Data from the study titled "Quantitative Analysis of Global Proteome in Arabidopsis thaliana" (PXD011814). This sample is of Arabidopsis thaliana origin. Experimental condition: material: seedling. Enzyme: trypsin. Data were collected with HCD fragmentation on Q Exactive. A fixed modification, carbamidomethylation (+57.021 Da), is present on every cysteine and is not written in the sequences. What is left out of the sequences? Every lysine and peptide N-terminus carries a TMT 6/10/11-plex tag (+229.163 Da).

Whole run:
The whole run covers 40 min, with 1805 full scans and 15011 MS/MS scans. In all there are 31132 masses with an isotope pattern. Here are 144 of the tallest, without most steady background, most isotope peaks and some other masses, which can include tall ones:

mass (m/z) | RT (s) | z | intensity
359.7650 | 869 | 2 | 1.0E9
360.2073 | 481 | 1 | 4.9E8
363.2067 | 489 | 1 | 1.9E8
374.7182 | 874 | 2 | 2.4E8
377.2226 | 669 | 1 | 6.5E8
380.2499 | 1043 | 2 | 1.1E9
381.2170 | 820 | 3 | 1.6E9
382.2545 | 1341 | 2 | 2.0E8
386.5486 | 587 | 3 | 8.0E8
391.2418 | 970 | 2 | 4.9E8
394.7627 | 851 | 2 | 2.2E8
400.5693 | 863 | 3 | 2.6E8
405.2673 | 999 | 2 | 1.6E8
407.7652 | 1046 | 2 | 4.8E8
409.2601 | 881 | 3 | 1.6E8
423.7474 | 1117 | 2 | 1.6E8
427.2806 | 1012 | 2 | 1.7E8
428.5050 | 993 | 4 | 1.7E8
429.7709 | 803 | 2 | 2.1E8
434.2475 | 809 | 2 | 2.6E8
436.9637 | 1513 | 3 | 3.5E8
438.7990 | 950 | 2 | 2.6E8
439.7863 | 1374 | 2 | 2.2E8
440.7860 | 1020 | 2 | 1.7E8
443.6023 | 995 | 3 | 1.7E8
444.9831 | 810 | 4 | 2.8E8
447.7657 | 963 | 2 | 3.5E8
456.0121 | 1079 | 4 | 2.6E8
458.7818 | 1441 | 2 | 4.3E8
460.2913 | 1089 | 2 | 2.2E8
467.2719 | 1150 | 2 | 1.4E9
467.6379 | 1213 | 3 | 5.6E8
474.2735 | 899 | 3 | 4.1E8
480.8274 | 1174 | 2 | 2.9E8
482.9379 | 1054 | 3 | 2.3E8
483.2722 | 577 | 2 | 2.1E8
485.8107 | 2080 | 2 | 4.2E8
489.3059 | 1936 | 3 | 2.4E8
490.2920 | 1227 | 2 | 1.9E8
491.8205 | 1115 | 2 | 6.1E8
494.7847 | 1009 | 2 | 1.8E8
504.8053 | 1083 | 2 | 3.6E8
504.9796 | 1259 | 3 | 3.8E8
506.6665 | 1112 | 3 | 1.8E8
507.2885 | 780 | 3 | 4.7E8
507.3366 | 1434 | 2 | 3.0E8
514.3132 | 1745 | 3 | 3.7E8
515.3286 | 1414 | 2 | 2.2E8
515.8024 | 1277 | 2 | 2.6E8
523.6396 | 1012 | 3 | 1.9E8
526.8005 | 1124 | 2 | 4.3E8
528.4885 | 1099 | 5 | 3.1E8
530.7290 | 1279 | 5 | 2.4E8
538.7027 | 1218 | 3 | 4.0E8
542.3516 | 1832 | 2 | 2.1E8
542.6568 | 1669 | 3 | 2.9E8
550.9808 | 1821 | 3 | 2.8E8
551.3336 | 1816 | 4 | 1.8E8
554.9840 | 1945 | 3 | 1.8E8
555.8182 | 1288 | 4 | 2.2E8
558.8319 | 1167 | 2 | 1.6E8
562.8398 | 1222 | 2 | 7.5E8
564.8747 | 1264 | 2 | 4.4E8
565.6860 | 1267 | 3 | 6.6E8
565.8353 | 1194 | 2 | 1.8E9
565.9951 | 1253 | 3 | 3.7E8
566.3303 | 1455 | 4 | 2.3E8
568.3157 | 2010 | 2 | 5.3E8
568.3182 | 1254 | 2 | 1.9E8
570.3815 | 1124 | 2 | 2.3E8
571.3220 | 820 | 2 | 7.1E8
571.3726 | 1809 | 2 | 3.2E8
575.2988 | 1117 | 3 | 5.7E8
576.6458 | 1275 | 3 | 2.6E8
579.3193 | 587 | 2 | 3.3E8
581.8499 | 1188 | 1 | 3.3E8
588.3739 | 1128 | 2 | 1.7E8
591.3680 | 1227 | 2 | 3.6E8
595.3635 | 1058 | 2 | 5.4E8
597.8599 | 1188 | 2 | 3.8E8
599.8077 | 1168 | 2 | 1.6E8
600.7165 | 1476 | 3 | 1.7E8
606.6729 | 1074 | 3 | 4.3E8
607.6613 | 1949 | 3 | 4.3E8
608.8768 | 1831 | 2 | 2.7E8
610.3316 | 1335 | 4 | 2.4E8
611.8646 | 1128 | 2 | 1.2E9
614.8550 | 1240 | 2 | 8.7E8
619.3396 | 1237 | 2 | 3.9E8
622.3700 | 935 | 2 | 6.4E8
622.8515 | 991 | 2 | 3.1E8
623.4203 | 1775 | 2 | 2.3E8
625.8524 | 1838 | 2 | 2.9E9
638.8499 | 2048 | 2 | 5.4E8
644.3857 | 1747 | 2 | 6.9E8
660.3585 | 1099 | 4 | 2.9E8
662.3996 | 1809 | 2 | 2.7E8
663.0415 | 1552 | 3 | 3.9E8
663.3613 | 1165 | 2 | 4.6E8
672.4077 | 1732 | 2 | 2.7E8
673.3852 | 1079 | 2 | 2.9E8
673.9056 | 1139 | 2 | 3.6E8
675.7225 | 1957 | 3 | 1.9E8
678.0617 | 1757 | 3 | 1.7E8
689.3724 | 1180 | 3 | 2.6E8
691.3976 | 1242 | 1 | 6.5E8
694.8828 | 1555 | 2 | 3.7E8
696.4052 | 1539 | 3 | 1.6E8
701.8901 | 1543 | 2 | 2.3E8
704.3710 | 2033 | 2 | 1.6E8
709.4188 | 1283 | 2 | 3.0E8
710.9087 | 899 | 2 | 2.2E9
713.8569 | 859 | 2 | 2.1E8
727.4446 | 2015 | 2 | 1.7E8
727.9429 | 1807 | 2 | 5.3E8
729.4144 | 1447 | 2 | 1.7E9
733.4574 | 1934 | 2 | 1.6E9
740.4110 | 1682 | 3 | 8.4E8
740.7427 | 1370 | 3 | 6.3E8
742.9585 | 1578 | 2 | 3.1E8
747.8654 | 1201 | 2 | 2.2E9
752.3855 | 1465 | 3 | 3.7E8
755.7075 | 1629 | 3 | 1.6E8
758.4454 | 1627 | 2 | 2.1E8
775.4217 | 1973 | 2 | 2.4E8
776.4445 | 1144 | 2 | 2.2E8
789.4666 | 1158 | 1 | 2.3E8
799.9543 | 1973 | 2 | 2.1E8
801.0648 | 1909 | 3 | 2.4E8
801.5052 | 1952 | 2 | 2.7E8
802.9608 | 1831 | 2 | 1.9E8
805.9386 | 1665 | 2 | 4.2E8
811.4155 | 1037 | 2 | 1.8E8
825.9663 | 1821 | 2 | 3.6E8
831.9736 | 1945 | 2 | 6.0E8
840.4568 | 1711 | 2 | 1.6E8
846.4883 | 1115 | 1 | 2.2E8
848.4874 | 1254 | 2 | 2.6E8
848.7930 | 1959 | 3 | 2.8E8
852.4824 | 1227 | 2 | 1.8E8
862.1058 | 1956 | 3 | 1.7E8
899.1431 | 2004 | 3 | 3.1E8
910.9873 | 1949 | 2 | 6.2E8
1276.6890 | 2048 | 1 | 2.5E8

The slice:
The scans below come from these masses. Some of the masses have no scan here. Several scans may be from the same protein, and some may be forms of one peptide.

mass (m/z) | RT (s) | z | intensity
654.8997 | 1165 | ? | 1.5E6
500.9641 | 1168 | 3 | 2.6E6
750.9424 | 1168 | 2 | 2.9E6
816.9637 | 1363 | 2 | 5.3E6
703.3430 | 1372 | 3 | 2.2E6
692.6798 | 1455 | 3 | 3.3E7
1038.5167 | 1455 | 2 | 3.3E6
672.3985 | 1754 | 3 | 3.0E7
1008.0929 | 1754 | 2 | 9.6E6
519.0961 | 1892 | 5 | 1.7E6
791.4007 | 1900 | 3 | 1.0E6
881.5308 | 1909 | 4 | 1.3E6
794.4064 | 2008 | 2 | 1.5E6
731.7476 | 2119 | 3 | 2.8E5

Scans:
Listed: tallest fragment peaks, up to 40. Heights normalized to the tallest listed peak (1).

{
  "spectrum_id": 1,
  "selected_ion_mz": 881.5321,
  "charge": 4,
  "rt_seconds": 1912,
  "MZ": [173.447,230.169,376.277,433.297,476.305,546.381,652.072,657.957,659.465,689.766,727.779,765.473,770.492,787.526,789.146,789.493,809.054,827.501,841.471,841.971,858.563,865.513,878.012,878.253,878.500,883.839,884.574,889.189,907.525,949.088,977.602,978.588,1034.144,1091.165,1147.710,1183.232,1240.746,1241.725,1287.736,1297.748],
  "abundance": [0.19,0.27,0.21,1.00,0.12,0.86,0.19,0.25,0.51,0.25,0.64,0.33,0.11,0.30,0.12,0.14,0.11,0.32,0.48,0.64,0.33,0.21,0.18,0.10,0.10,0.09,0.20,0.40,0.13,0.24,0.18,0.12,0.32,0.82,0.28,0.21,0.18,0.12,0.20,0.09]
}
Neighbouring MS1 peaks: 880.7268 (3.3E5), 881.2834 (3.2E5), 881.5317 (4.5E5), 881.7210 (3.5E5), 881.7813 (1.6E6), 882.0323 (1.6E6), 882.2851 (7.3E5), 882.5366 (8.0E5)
Candidates, best first:
1) KAVSIKPEAGVEGLNIADNAAQLIGK (prob. 99%)
Protein: Cysteine synthase, chloroplastic/chromoplastic (OASB, P47999)
Labelled peaks: 376.277 -> y1+, 433.297 -> y2+, 546.381 -> y3+, 659.465 -> y4+, 787.526 -> y5+, 858.563 -> y6+, 878.500 -> y15++, 657.957 -> b6++, 884.574 -> b11++, 949.088 -> b12++, 977.602 -> b13++, 652.072 -> b13+++, 1034.144 -> b14++, 689.766 -> b14+++, 1091.165 -> b15++, 727.779 -> b15+++, 1147.710 -> b16++, 765.473 -> b16+++, 1183.232 -> b17++, 789.146 -> b17+++, 1240.746 -> b18++, 827.501 -> b18+++, 1297.748 -> b19++, 865.513 -> b19+++, 889.189 -> b20+++, 770.492 -> y5-NH3+, 230.169 -> cleaved tag

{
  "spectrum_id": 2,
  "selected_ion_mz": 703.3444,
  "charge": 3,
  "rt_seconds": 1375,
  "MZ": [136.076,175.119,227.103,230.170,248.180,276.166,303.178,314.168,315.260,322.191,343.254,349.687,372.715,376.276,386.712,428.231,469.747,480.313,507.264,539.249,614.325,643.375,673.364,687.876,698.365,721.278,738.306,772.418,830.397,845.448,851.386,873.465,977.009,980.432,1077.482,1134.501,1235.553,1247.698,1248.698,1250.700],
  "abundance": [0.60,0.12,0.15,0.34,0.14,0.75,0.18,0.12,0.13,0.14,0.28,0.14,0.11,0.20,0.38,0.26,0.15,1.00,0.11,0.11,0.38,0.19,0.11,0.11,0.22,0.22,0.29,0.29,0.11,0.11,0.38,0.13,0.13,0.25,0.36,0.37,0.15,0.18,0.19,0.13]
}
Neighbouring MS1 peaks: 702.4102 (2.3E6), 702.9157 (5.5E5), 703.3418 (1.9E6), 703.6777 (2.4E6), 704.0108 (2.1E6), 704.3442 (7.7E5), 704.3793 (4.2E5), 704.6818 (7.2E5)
Candidates, best first:
1) IHYETTGPEIW(diox)EDTR (prob. 85%)
Protein: Cysteine synthase, chloroplastic/chromoplastic (OASB, P47999)
Labelled peaks: 175.119 -> y1+, 276.166 -> y2+, 738.306 -> y5+, 851.386 -> y6+, 980.432 -> y7+, 1077.482 -> y8+, 539.249 -> y8++, 1134.501 -> y9+, 1235.553 -> y10+, 343.254 -> b1+, 480.313 -> b2+, 643.375 -> b3+, 322.191 -> b3++, 772.418 -> b4+, 386.712 -> b4++, 873.465 -> b5+, 721.278 -> y5-NH3+, 428.231 -> b5-H2O++, 507.264 -> b7-H2O++, 315.260 -> a1+, 227.103 -> PE internal, 136.076 -> immonium Y, 230.170 -> cleaved tag

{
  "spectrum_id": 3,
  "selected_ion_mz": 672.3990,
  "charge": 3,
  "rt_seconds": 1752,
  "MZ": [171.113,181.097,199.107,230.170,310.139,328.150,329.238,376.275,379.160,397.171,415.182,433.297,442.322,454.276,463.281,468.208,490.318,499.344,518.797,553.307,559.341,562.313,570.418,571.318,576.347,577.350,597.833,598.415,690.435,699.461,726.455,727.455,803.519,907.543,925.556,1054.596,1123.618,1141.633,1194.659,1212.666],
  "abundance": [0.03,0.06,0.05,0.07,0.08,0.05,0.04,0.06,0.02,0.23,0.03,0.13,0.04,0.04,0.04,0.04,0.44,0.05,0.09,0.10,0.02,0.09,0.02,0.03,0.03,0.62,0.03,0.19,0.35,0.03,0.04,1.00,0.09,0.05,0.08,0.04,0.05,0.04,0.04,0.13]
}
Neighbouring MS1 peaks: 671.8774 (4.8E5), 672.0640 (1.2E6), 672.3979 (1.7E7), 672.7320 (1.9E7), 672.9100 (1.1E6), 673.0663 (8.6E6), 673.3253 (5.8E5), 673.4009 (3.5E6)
Candidates, best first:
1) VIGVEPTESAILSGGK (prob. 99%)
Protein: Cysteine synthase, chloroplastic/chromoplastic (OASB, P47999)
Labelled peaks: 376.275 -> y1+, 433.297 -> y2+, 490.318 -> y3+, 577.350 -> y4+, 690.435 -> y5+, 803.519 -> y6+, 329.238 -> b1+, 442.322 -> b2+, 499.344 -> b3+, 598.415 -> b4+, 727.455 -> b5+, 925.556 -> b7+, 1054.596 -> b8+, 1141.633 -> b9+, 1212.666 -> b10+, 559.341 -> y4-H2O+, 907.543 -> b7-H2O+, 1123.618 -> b9-H2O+, 1194.659 -> b10-H2O+, 570.418 -> a4+, 699.461 -> a5+, 171.113 -> IG internal, 181.097 -> PT-H2O internal, 199.107 -> PT internal, 310.139 -> EPT-H2O internal, 328.150 -> EPT internal, 415.182 -> PTES internal, 230.170 -> cleaved tag

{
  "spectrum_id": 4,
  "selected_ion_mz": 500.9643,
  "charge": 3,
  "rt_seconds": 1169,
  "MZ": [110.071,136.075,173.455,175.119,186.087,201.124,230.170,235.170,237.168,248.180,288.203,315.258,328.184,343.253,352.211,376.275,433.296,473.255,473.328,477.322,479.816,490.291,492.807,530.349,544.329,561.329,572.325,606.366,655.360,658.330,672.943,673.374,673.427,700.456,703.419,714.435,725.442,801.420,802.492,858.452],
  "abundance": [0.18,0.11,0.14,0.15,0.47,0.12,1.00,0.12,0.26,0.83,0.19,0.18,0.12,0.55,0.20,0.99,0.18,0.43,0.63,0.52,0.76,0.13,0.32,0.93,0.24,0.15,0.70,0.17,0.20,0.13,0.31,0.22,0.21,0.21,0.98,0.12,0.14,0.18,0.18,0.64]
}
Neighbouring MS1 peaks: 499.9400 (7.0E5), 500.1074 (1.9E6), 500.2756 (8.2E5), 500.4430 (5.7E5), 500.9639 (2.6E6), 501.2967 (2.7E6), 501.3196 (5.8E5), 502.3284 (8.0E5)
Candidates, best first:
1) DAGVTQGLGPK (prob. 99%)
Protein: Uncharacterized protein F15D2.11 (F15D2.11, Q9C7P8)
Labelled peaks: 376.275 -> y1+, 473.328 -> y2+, 237.168 -> y2++, 530.349 -> y3+, 700.456 -> y5+, 473.255 -> b3+, 572.325 -> b4+, 673.374 -> b5+, 858.452 -> b7+, 655.360 -> b5-H2O+, 544.329 -> a4+, 230.170 -> cleaved tag

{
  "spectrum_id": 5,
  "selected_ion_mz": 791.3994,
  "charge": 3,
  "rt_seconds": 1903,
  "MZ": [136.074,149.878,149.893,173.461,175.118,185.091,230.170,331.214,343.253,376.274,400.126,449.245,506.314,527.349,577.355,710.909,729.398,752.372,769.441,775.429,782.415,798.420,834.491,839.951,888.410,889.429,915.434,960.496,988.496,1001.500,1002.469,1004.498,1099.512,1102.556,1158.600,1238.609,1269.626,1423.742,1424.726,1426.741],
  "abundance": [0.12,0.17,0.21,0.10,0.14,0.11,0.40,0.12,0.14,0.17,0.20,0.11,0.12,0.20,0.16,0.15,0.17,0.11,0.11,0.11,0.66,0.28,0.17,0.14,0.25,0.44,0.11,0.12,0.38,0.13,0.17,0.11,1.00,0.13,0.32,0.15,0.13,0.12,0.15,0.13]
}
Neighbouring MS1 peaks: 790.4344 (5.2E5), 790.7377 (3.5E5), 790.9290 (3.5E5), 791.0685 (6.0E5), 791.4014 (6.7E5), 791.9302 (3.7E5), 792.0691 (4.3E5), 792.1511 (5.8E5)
Candidates, best first:
1) TPVSDCVIGIPSYFTNSQR as its M+2 isotope (prob. 90%)
Protein: Heat shock 70 kDa protein 16 (HSP70-16, Q9SAB1)
Labelled peaks: 175.118 -> y1+, 752.372 -> y6+, 915.434 -> y7+, 1002.469 -> y8+, 1099.512 -> y9+, 1269.626 -> y11+, 331.214 -> b1+, 527.349 -> b3+, 729.398 -> b5+, 889.429 -> b6+, 988.496 -> b7+, 1158.600 -> b9+, 960.496 -> a7+, 185.091 -> PS internal, 136.074 -> immonium Y, 230.170 -> cleaved tag

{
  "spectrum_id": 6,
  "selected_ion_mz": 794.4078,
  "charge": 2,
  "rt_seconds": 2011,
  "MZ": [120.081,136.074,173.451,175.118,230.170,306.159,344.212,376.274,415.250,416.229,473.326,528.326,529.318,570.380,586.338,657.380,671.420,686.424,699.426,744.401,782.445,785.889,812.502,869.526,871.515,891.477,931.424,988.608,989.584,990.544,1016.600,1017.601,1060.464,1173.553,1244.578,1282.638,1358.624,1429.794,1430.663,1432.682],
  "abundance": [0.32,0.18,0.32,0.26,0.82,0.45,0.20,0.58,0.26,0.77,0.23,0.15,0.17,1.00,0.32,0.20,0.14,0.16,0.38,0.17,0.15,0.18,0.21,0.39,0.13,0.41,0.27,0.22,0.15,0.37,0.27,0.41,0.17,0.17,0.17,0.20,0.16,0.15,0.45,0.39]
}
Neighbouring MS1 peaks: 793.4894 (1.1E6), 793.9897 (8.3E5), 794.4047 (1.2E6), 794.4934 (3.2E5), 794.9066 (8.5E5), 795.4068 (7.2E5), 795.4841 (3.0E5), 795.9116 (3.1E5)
Candidates, best first:
1) NALESFVYEMR (prob. 99%)
Protein: Heat shock 70 kDa protein 16 (HSP70-16, Q9SAB1)
Labelled peaks: 175.118 -> y1+, 306.159 -> y2+, 931.424 -> y7+, 1060.464 -> y8+, 1173.553 -> y9+, 1244.578 -> y10+, 344.212 -> b1+, 415.250 -> b2+, 528.326 -> b3+, 657.380 -> b4+, 744.401 -> b5+, 891.477 -> b6+, 990.544 -> b7+, 1282.638 -> b9+, 785.889 -> precursor-NH3++, 120.081 -> immonium F, 136.074 -> immonium Y, 230.170 -> cleaved tag
Apparently also in the isolation window: ADLGLLGFPPK, 2+, precursor 793.49. Ions: 376.274 -> y1+, 416.229 -> b2+, 473.326 -> y2+, 529.318 -> b3+, 570.380 -> y3+, 586.338 -> b4+, 812.502 -> b6+, 869.526 -> b7+

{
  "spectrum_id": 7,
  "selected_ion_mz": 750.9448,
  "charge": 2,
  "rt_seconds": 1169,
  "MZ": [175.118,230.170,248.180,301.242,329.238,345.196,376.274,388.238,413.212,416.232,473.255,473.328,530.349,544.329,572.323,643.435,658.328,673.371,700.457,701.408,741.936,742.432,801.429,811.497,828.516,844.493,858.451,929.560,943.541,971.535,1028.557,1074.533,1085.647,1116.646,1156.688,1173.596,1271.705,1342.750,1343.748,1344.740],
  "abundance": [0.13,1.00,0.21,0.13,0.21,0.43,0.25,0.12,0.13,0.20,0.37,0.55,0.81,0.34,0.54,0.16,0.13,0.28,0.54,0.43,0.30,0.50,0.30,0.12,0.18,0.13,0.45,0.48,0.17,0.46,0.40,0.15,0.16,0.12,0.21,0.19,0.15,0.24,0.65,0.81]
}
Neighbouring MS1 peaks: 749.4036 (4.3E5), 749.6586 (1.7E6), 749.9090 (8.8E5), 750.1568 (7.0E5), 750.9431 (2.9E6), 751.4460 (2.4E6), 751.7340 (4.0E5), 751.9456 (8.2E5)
Same neutral mass as scan 4, at another charge and at about the same time. The peaks in common include scan 4's b3+, b4+, b5+, b7+, y1+, y2+, y3+ and y5+.
Candidates, best first:
1) DAGVTQGLGPK (prob. 99%)
Protein: Uncharacterized protein F15D2.11 (F15D2.11, Q9C7P8)
Labelled peaks: 376.274 -> y1+, 473.328 -> y2+, 530.349 -> y3+, 643.435 -> y4+, 700.457 -> y5+, 828.516 -> y6+, 929.560 -> y7+, 1085.647 -> y9+, 1156.688 -> y10+, 345.196 -> b1+, 416.232 -> b2+, 473.255 -> b3+, 572.323 -> b4+, 673.371 -> b5+, 801.429 -> b6+, 858.451 -> b7+, 971.535 -> b8+, 1028.557 -> b9+, 388.238 -> a2+, 544.329 -> a4+, 943.541 -> a8+, 741.936 -> precursor-H2O++, 742.432 -> precursor-NH3++, 230.170 -> cleaved tag

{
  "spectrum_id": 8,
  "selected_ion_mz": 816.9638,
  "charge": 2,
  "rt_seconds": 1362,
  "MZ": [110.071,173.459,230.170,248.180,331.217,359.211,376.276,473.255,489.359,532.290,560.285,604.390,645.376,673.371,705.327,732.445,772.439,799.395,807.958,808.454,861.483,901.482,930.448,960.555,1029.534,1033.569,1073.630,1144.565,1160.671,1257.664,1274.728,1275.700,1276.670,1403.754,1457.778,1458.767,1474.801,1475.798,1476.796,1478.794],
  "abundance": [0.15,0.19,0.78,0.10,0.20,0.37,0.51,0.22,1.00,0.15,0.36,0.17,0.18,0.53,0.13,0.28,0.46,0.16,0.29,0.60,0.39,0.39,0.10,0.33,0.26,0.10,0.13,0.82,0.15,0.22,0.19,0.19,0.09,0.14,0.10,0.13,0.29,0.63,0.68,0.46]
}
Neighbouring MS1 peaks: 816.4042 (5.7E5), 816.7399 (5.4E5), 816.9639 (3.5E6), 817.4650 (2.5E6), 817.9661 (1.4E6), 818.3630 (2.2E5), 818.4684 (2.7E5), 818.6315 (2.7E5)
Candidates, best first:
1) ENSLVEQDLK (prob. 99%)
Protein: Heat shock 70 kDa protein 16 (HSP70-16, Q9SAB1)
Labelled peaks: 376.276 -> y1+, 489.359 -> y2+, 604.390 -> y3+, 732.445 -> y4+, 861.483 -> y5+, 960.555 -> y6+, 1073.630 -> y7+, 1160.671 -> y8+, 1274.728 -> y9+, 359.211 -> b1+, 473.255 -> b2+, 560.285 -> b3+, 673.371 -> b4+, 772.439 -> b5+, 901.482 -> b6+, 1029.534 -> b7+, 1144.565 -> b8+, 1257.664 -> b9+, 331.217 -> a1+, 532.290 -> a3+, 645.376 -> a4+, 807.958 -> precursor-H2O++, 808.454 -> precursor-NH3++, 230.170 -> cleaved tag

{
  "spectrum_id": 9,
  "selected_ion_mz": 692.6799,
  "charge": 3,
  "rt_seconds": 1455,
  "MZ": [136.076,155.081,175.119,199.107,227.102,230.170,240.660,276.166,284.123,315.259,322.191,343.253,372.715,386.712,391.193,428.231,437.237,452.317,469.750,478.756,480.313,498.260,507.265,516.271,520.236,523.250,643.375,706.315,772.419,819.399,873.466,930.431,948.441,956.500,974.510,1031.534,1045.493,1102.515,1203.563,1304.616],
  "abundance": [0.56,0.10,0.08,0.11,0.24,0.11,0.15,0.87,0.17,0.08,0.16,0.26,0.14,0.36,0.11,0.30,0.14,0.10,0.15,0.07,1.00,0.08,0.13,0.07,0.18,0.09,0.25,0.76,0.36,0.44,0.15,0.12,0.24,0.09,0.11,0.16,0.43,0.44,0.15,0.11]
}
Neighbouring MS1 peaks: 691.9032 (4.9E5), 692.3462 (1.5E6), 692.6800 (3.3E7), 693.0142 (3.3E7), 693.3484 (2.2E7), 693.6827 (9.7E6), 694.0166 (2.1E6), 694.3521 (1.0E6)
Compared with scan 2, this peptide measures about 31.99 Da lighter. Recurring here: scan 2's b2+, b3+, b3++, b4+, b4++, b5+, y1+ and y2+. Moved by the same mass, divided by the ion's charge: scan 2's y5+ to 706.315, y6+ to 819.399, y7+ to 948.441, y8+ to 1045.493, y8++ to 523.250.
Candidates, best first:
1) IHYETTGPEIWEDTR (prob. 99%)
Protein: Cysteine synthase, chloroplastic/chromoplastic (OASB, P47999)
Labelled peaks: 175.119 -> y1+, 276.166 -> y2+, 391.193 -> y3+, 520.236 -> y4+, 706.315 -> y5+, 819.399 -> y6+, 948.441 -> y7+, 1045.493 -> y8+, 523.250 -> y8++, 1102.515 -> y9+, 1203.563 -> y10+, 1304.616 -> y11+, 343.253 -> b1+, 480.313 -> b2+, 240.660 -> b2++, 643.375 -> b3+, 322.191 -> b3++, 772.419 -> b4+, 386.712 -> b4++, 873.466 -> b5+, 437.237 -> b5++, 974.510 -> b6+, 1031.534 -> b7+, 516.271 -> b7++, 930.431 -> y7-H2O+, 428.231 -> b5-H2O++, 956.500 -> b6-H2O+, 478.756 -> b6-H2O++, 507.265 -> b7-H2O++, 315.259 -> a1+, 452.317 -> a2+, 155.081 -> GP internal, 199.107 -> PE-CO internal, 227.102 -> PE internal, 284.123 -> GPE internal, 136.076 -> immonium Y, 230.170 -> cleaved tag

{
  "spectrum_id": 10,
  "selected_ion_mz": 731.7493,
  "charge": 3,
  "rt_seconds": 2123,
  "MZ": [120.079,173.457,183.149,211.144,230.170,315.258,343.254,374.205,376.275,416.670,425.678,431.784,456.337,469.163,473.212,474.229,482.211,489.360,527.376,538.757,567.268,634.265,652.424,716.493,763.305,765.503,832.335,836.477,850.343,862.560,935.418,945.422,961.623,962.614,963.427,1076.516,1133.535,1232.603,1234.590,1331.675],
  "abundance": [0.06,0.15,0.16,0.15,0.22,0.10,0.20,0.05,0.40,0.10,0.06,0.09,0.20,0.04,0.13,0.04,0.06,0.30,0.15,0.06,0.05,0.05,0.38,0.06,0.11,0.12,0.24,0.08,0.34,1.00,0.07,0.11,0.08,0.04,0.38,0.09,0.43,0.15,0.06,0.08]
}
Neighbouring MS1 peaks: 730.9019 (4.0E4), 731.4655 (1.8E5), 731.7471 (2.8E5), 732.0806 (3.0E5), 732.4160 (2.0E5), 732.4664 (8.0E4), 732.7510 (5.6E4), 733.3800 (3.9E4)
Candidates, best first:
1) DECESILGVVPLYLK (prob. 99%)
Protein: Uncharacterized protein (At2g23390, A0A178W2B7)
Labelled peaks: 376.275 -> y1+, 489.360 -> y2+, 652.424 -> y3+, 765.503 -> y4+, 862.560 -> y5+, 431.784 -> y5++, 961.623 -> y6+, 634.265 -> b3+, 763.305 -> b4+, 850.343 -> b5+, 963.427 -> b6+, 1076.516 -> b7+, 1133.535 -> b8+, 1232.603 -> b9+, 1331.675 -> b10+, 832.335 -> b5-H2O+, 945.422 -> b6-H2O+, 183.149 -> PL-CO internal, 211.144 -> PL internal, 374.205 -> PLY internal, 230.170 -> cleaved tag

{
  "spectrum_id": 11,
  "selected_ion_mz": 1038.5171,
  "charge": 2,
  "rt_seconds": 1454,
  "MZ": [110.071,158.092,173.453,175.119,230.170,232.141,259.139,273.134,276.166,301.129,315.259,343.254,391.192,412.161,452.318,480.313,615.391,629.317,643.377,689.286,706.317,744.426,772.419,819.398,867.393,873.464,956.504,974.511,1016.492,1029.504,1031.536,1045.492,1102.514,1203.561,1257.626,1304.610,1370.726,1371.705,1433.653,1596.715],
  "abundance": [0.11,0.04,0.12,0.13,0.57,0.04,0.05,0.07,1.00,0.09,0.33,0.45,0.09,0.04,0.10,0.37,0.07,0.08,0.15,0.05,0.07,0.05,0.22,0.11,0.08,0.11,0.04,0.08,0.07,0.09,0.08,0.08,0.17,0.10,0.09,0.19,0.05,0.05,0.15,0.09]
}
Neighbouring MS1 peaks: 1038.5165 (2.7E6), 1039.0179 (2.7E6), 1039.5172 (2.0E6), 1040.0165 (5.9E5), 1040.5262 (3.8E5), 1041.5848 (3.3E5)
The same neutral mass as scan 9, at another charge and at about the same time. Shared peaks include scan 9's y2+, y3+, y5+, y6+, y8+, y9+, y10+ and y11+.
Candidates, best first:
1) IHYETTGPEIWEDTR (prob. 99%)
Protein: Cysteine synthase, chloroplastic/chromoplastic (OASB, P47999)
Labelled peaks: 175.119 -> y1+, 276.166 -> y2+, 391.192 -> y3+, 706.317 -> y5+, 819.398 -> y6+, 1045.492 -> y8+, 1102.514 -> y9+, 1203.561 -> y10+, 1304.610 -> y11+, 1433.653 -> y12+, 1596.715 -> y13+, 867.393 -> y14++, 343.254 -> b1+, 480.313 -> b2+, 643.377 -> b3+, 772.419 -> b4+, 873.464 -> b5+, 974.511 -> b6+, 1031.536 -> b7+, 1257.626 -> b9+, 629.317 -> b9++, 158.092 -> y1-NH3+, 259.139 -> y2-NH3+, 689.286 -> y5-NH3+, 956.504 -> b6-H2O+, 315.259 -> a1+, 452.318 -> a2+, 744.426 -> a4+, 1029.504 -> precursor-H2O++, 273.134 -> HY-CO internal, 301.129 -> HY internal, 110.071 -> immonium H, 230.170 -> cleaved tag

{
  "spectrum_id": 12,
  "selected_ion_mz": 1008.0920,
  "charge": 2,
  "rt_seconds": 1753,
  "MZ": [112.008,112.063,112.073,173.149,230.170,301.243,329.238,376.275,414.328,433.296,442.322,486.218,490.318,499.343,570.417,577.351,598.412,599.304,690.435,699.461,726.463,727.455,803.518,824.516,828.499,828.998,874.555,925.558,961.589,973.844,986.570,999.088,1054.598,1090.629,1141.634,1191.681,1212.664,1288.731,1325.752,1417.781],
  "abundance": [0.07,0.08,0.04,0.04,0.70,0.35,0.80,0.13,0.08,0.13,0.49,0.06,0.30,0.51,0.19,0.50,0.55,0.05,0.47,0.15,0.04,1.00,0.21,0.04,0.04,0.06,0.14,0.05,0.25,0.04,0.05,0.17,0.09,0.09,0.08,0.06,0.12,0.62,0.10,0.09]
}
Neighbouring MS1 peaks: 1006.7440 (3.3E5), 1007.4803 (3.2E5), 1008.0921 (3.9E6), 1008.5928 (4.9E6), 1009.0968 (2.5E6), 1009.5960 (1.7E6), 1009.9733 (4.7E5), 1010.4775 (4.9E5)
The same neutral mass as scan 3, in a different charge state and at about the same time. The peaks in common include scan 3's b9+, b10+, y1+, y2+, y3+, y4+, y5+ and y6+.
Candidates, best first:
1) VIGVEPTESAILSGGK (prob. 99%)
Protein: Cysteine synthase, chloroplastic/chromoplastic (OASB, P47999)
Labelled peaks: 376.275 -> y1+, 433.296 -> y2+, 490.318 -> y3+, 577.351 -> y4+, 690.435 -> y5+, 803.518 -> y6+, 874.555 -> y7+, 961.589 -> y8+, 1090.629 -> y9+, 1191.681 -> y10+, 1288.731 -> y11+, 1417.781 -> y12+, 329.238 -> b1+, 442.322 -> b2+, 499.343 -> b3+, 598.412 -> b4+, 727.455 -> b5+, 925.558 -> b7+, 1054.598 -> b8+, 1141.634 -> b9+, 1212.664 -> b10+, 1325.752 -> b11+, 301.243 -> a1+, 414.328 -> a2+, 570.417 -> a4+, 699.461 -> a5+, 999.088 -> precursor-H2O++, 486.218 -> PTESA internal, 599.304 -> PTESAI internal, 230.170 -> cleaved tag

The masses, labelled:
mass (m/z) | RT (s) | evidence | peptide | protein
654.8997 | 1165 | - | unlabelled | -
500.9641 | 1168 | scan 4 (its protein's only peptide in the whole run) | DAGVTQGLGPK | F15D2.11 (rests on one peptide)
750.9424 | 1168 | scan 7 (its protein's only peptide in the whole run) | DAGVTQGLGPK | F15D2.11 (rests on one peptide)
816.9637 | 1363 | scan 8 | ENSLVEQDLK | HSP70-16
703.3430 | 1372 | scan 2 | IHYETTGPEIW(diox)EDTR | OASB
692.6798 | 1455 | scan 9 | IHYETTGPEIWEDTR | OASB
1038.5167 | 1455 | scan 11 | IHYETTGPEIWEDTR | OASB
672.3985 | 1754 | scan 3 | VIGVEPTESAILSGGK | OASB
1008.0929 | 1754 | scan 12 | VIGVEPTESAILSGGK | OASB
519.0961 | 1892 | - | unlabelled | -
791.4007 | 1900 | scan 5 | TPVSDCVIGIPSYFTNSQR as its M+2 isotope | HSP70-16
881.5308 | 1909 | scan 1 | KAVSIKPEAGVEGLNIADNAAQLIGK | OASB
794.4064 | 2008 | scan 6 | NALESFVYEMR | HSP70-16
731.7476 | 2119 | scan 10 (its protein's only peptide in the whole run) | DECESILGVVPLYLK | Uncharacterized protein (A0A178W2B7) (rests on one peptide)

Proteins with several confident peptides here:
- Scans 1, 2, 3, 9, 11 and 12: 3 peptides of Cysteine synthase, chloroplastic/chromoplastic (OASB, P47999). These scans cover residues 60-85, 226-240 and 272-287 of its 392 residues.
- Scans 5, 6 and 8: 3 peptides of Heat shock 70 kDa protein 16 (HSP70-16, Q9SAB1). These scans cover residues 135-153, 565-574 and 583-593 of its 763 residues.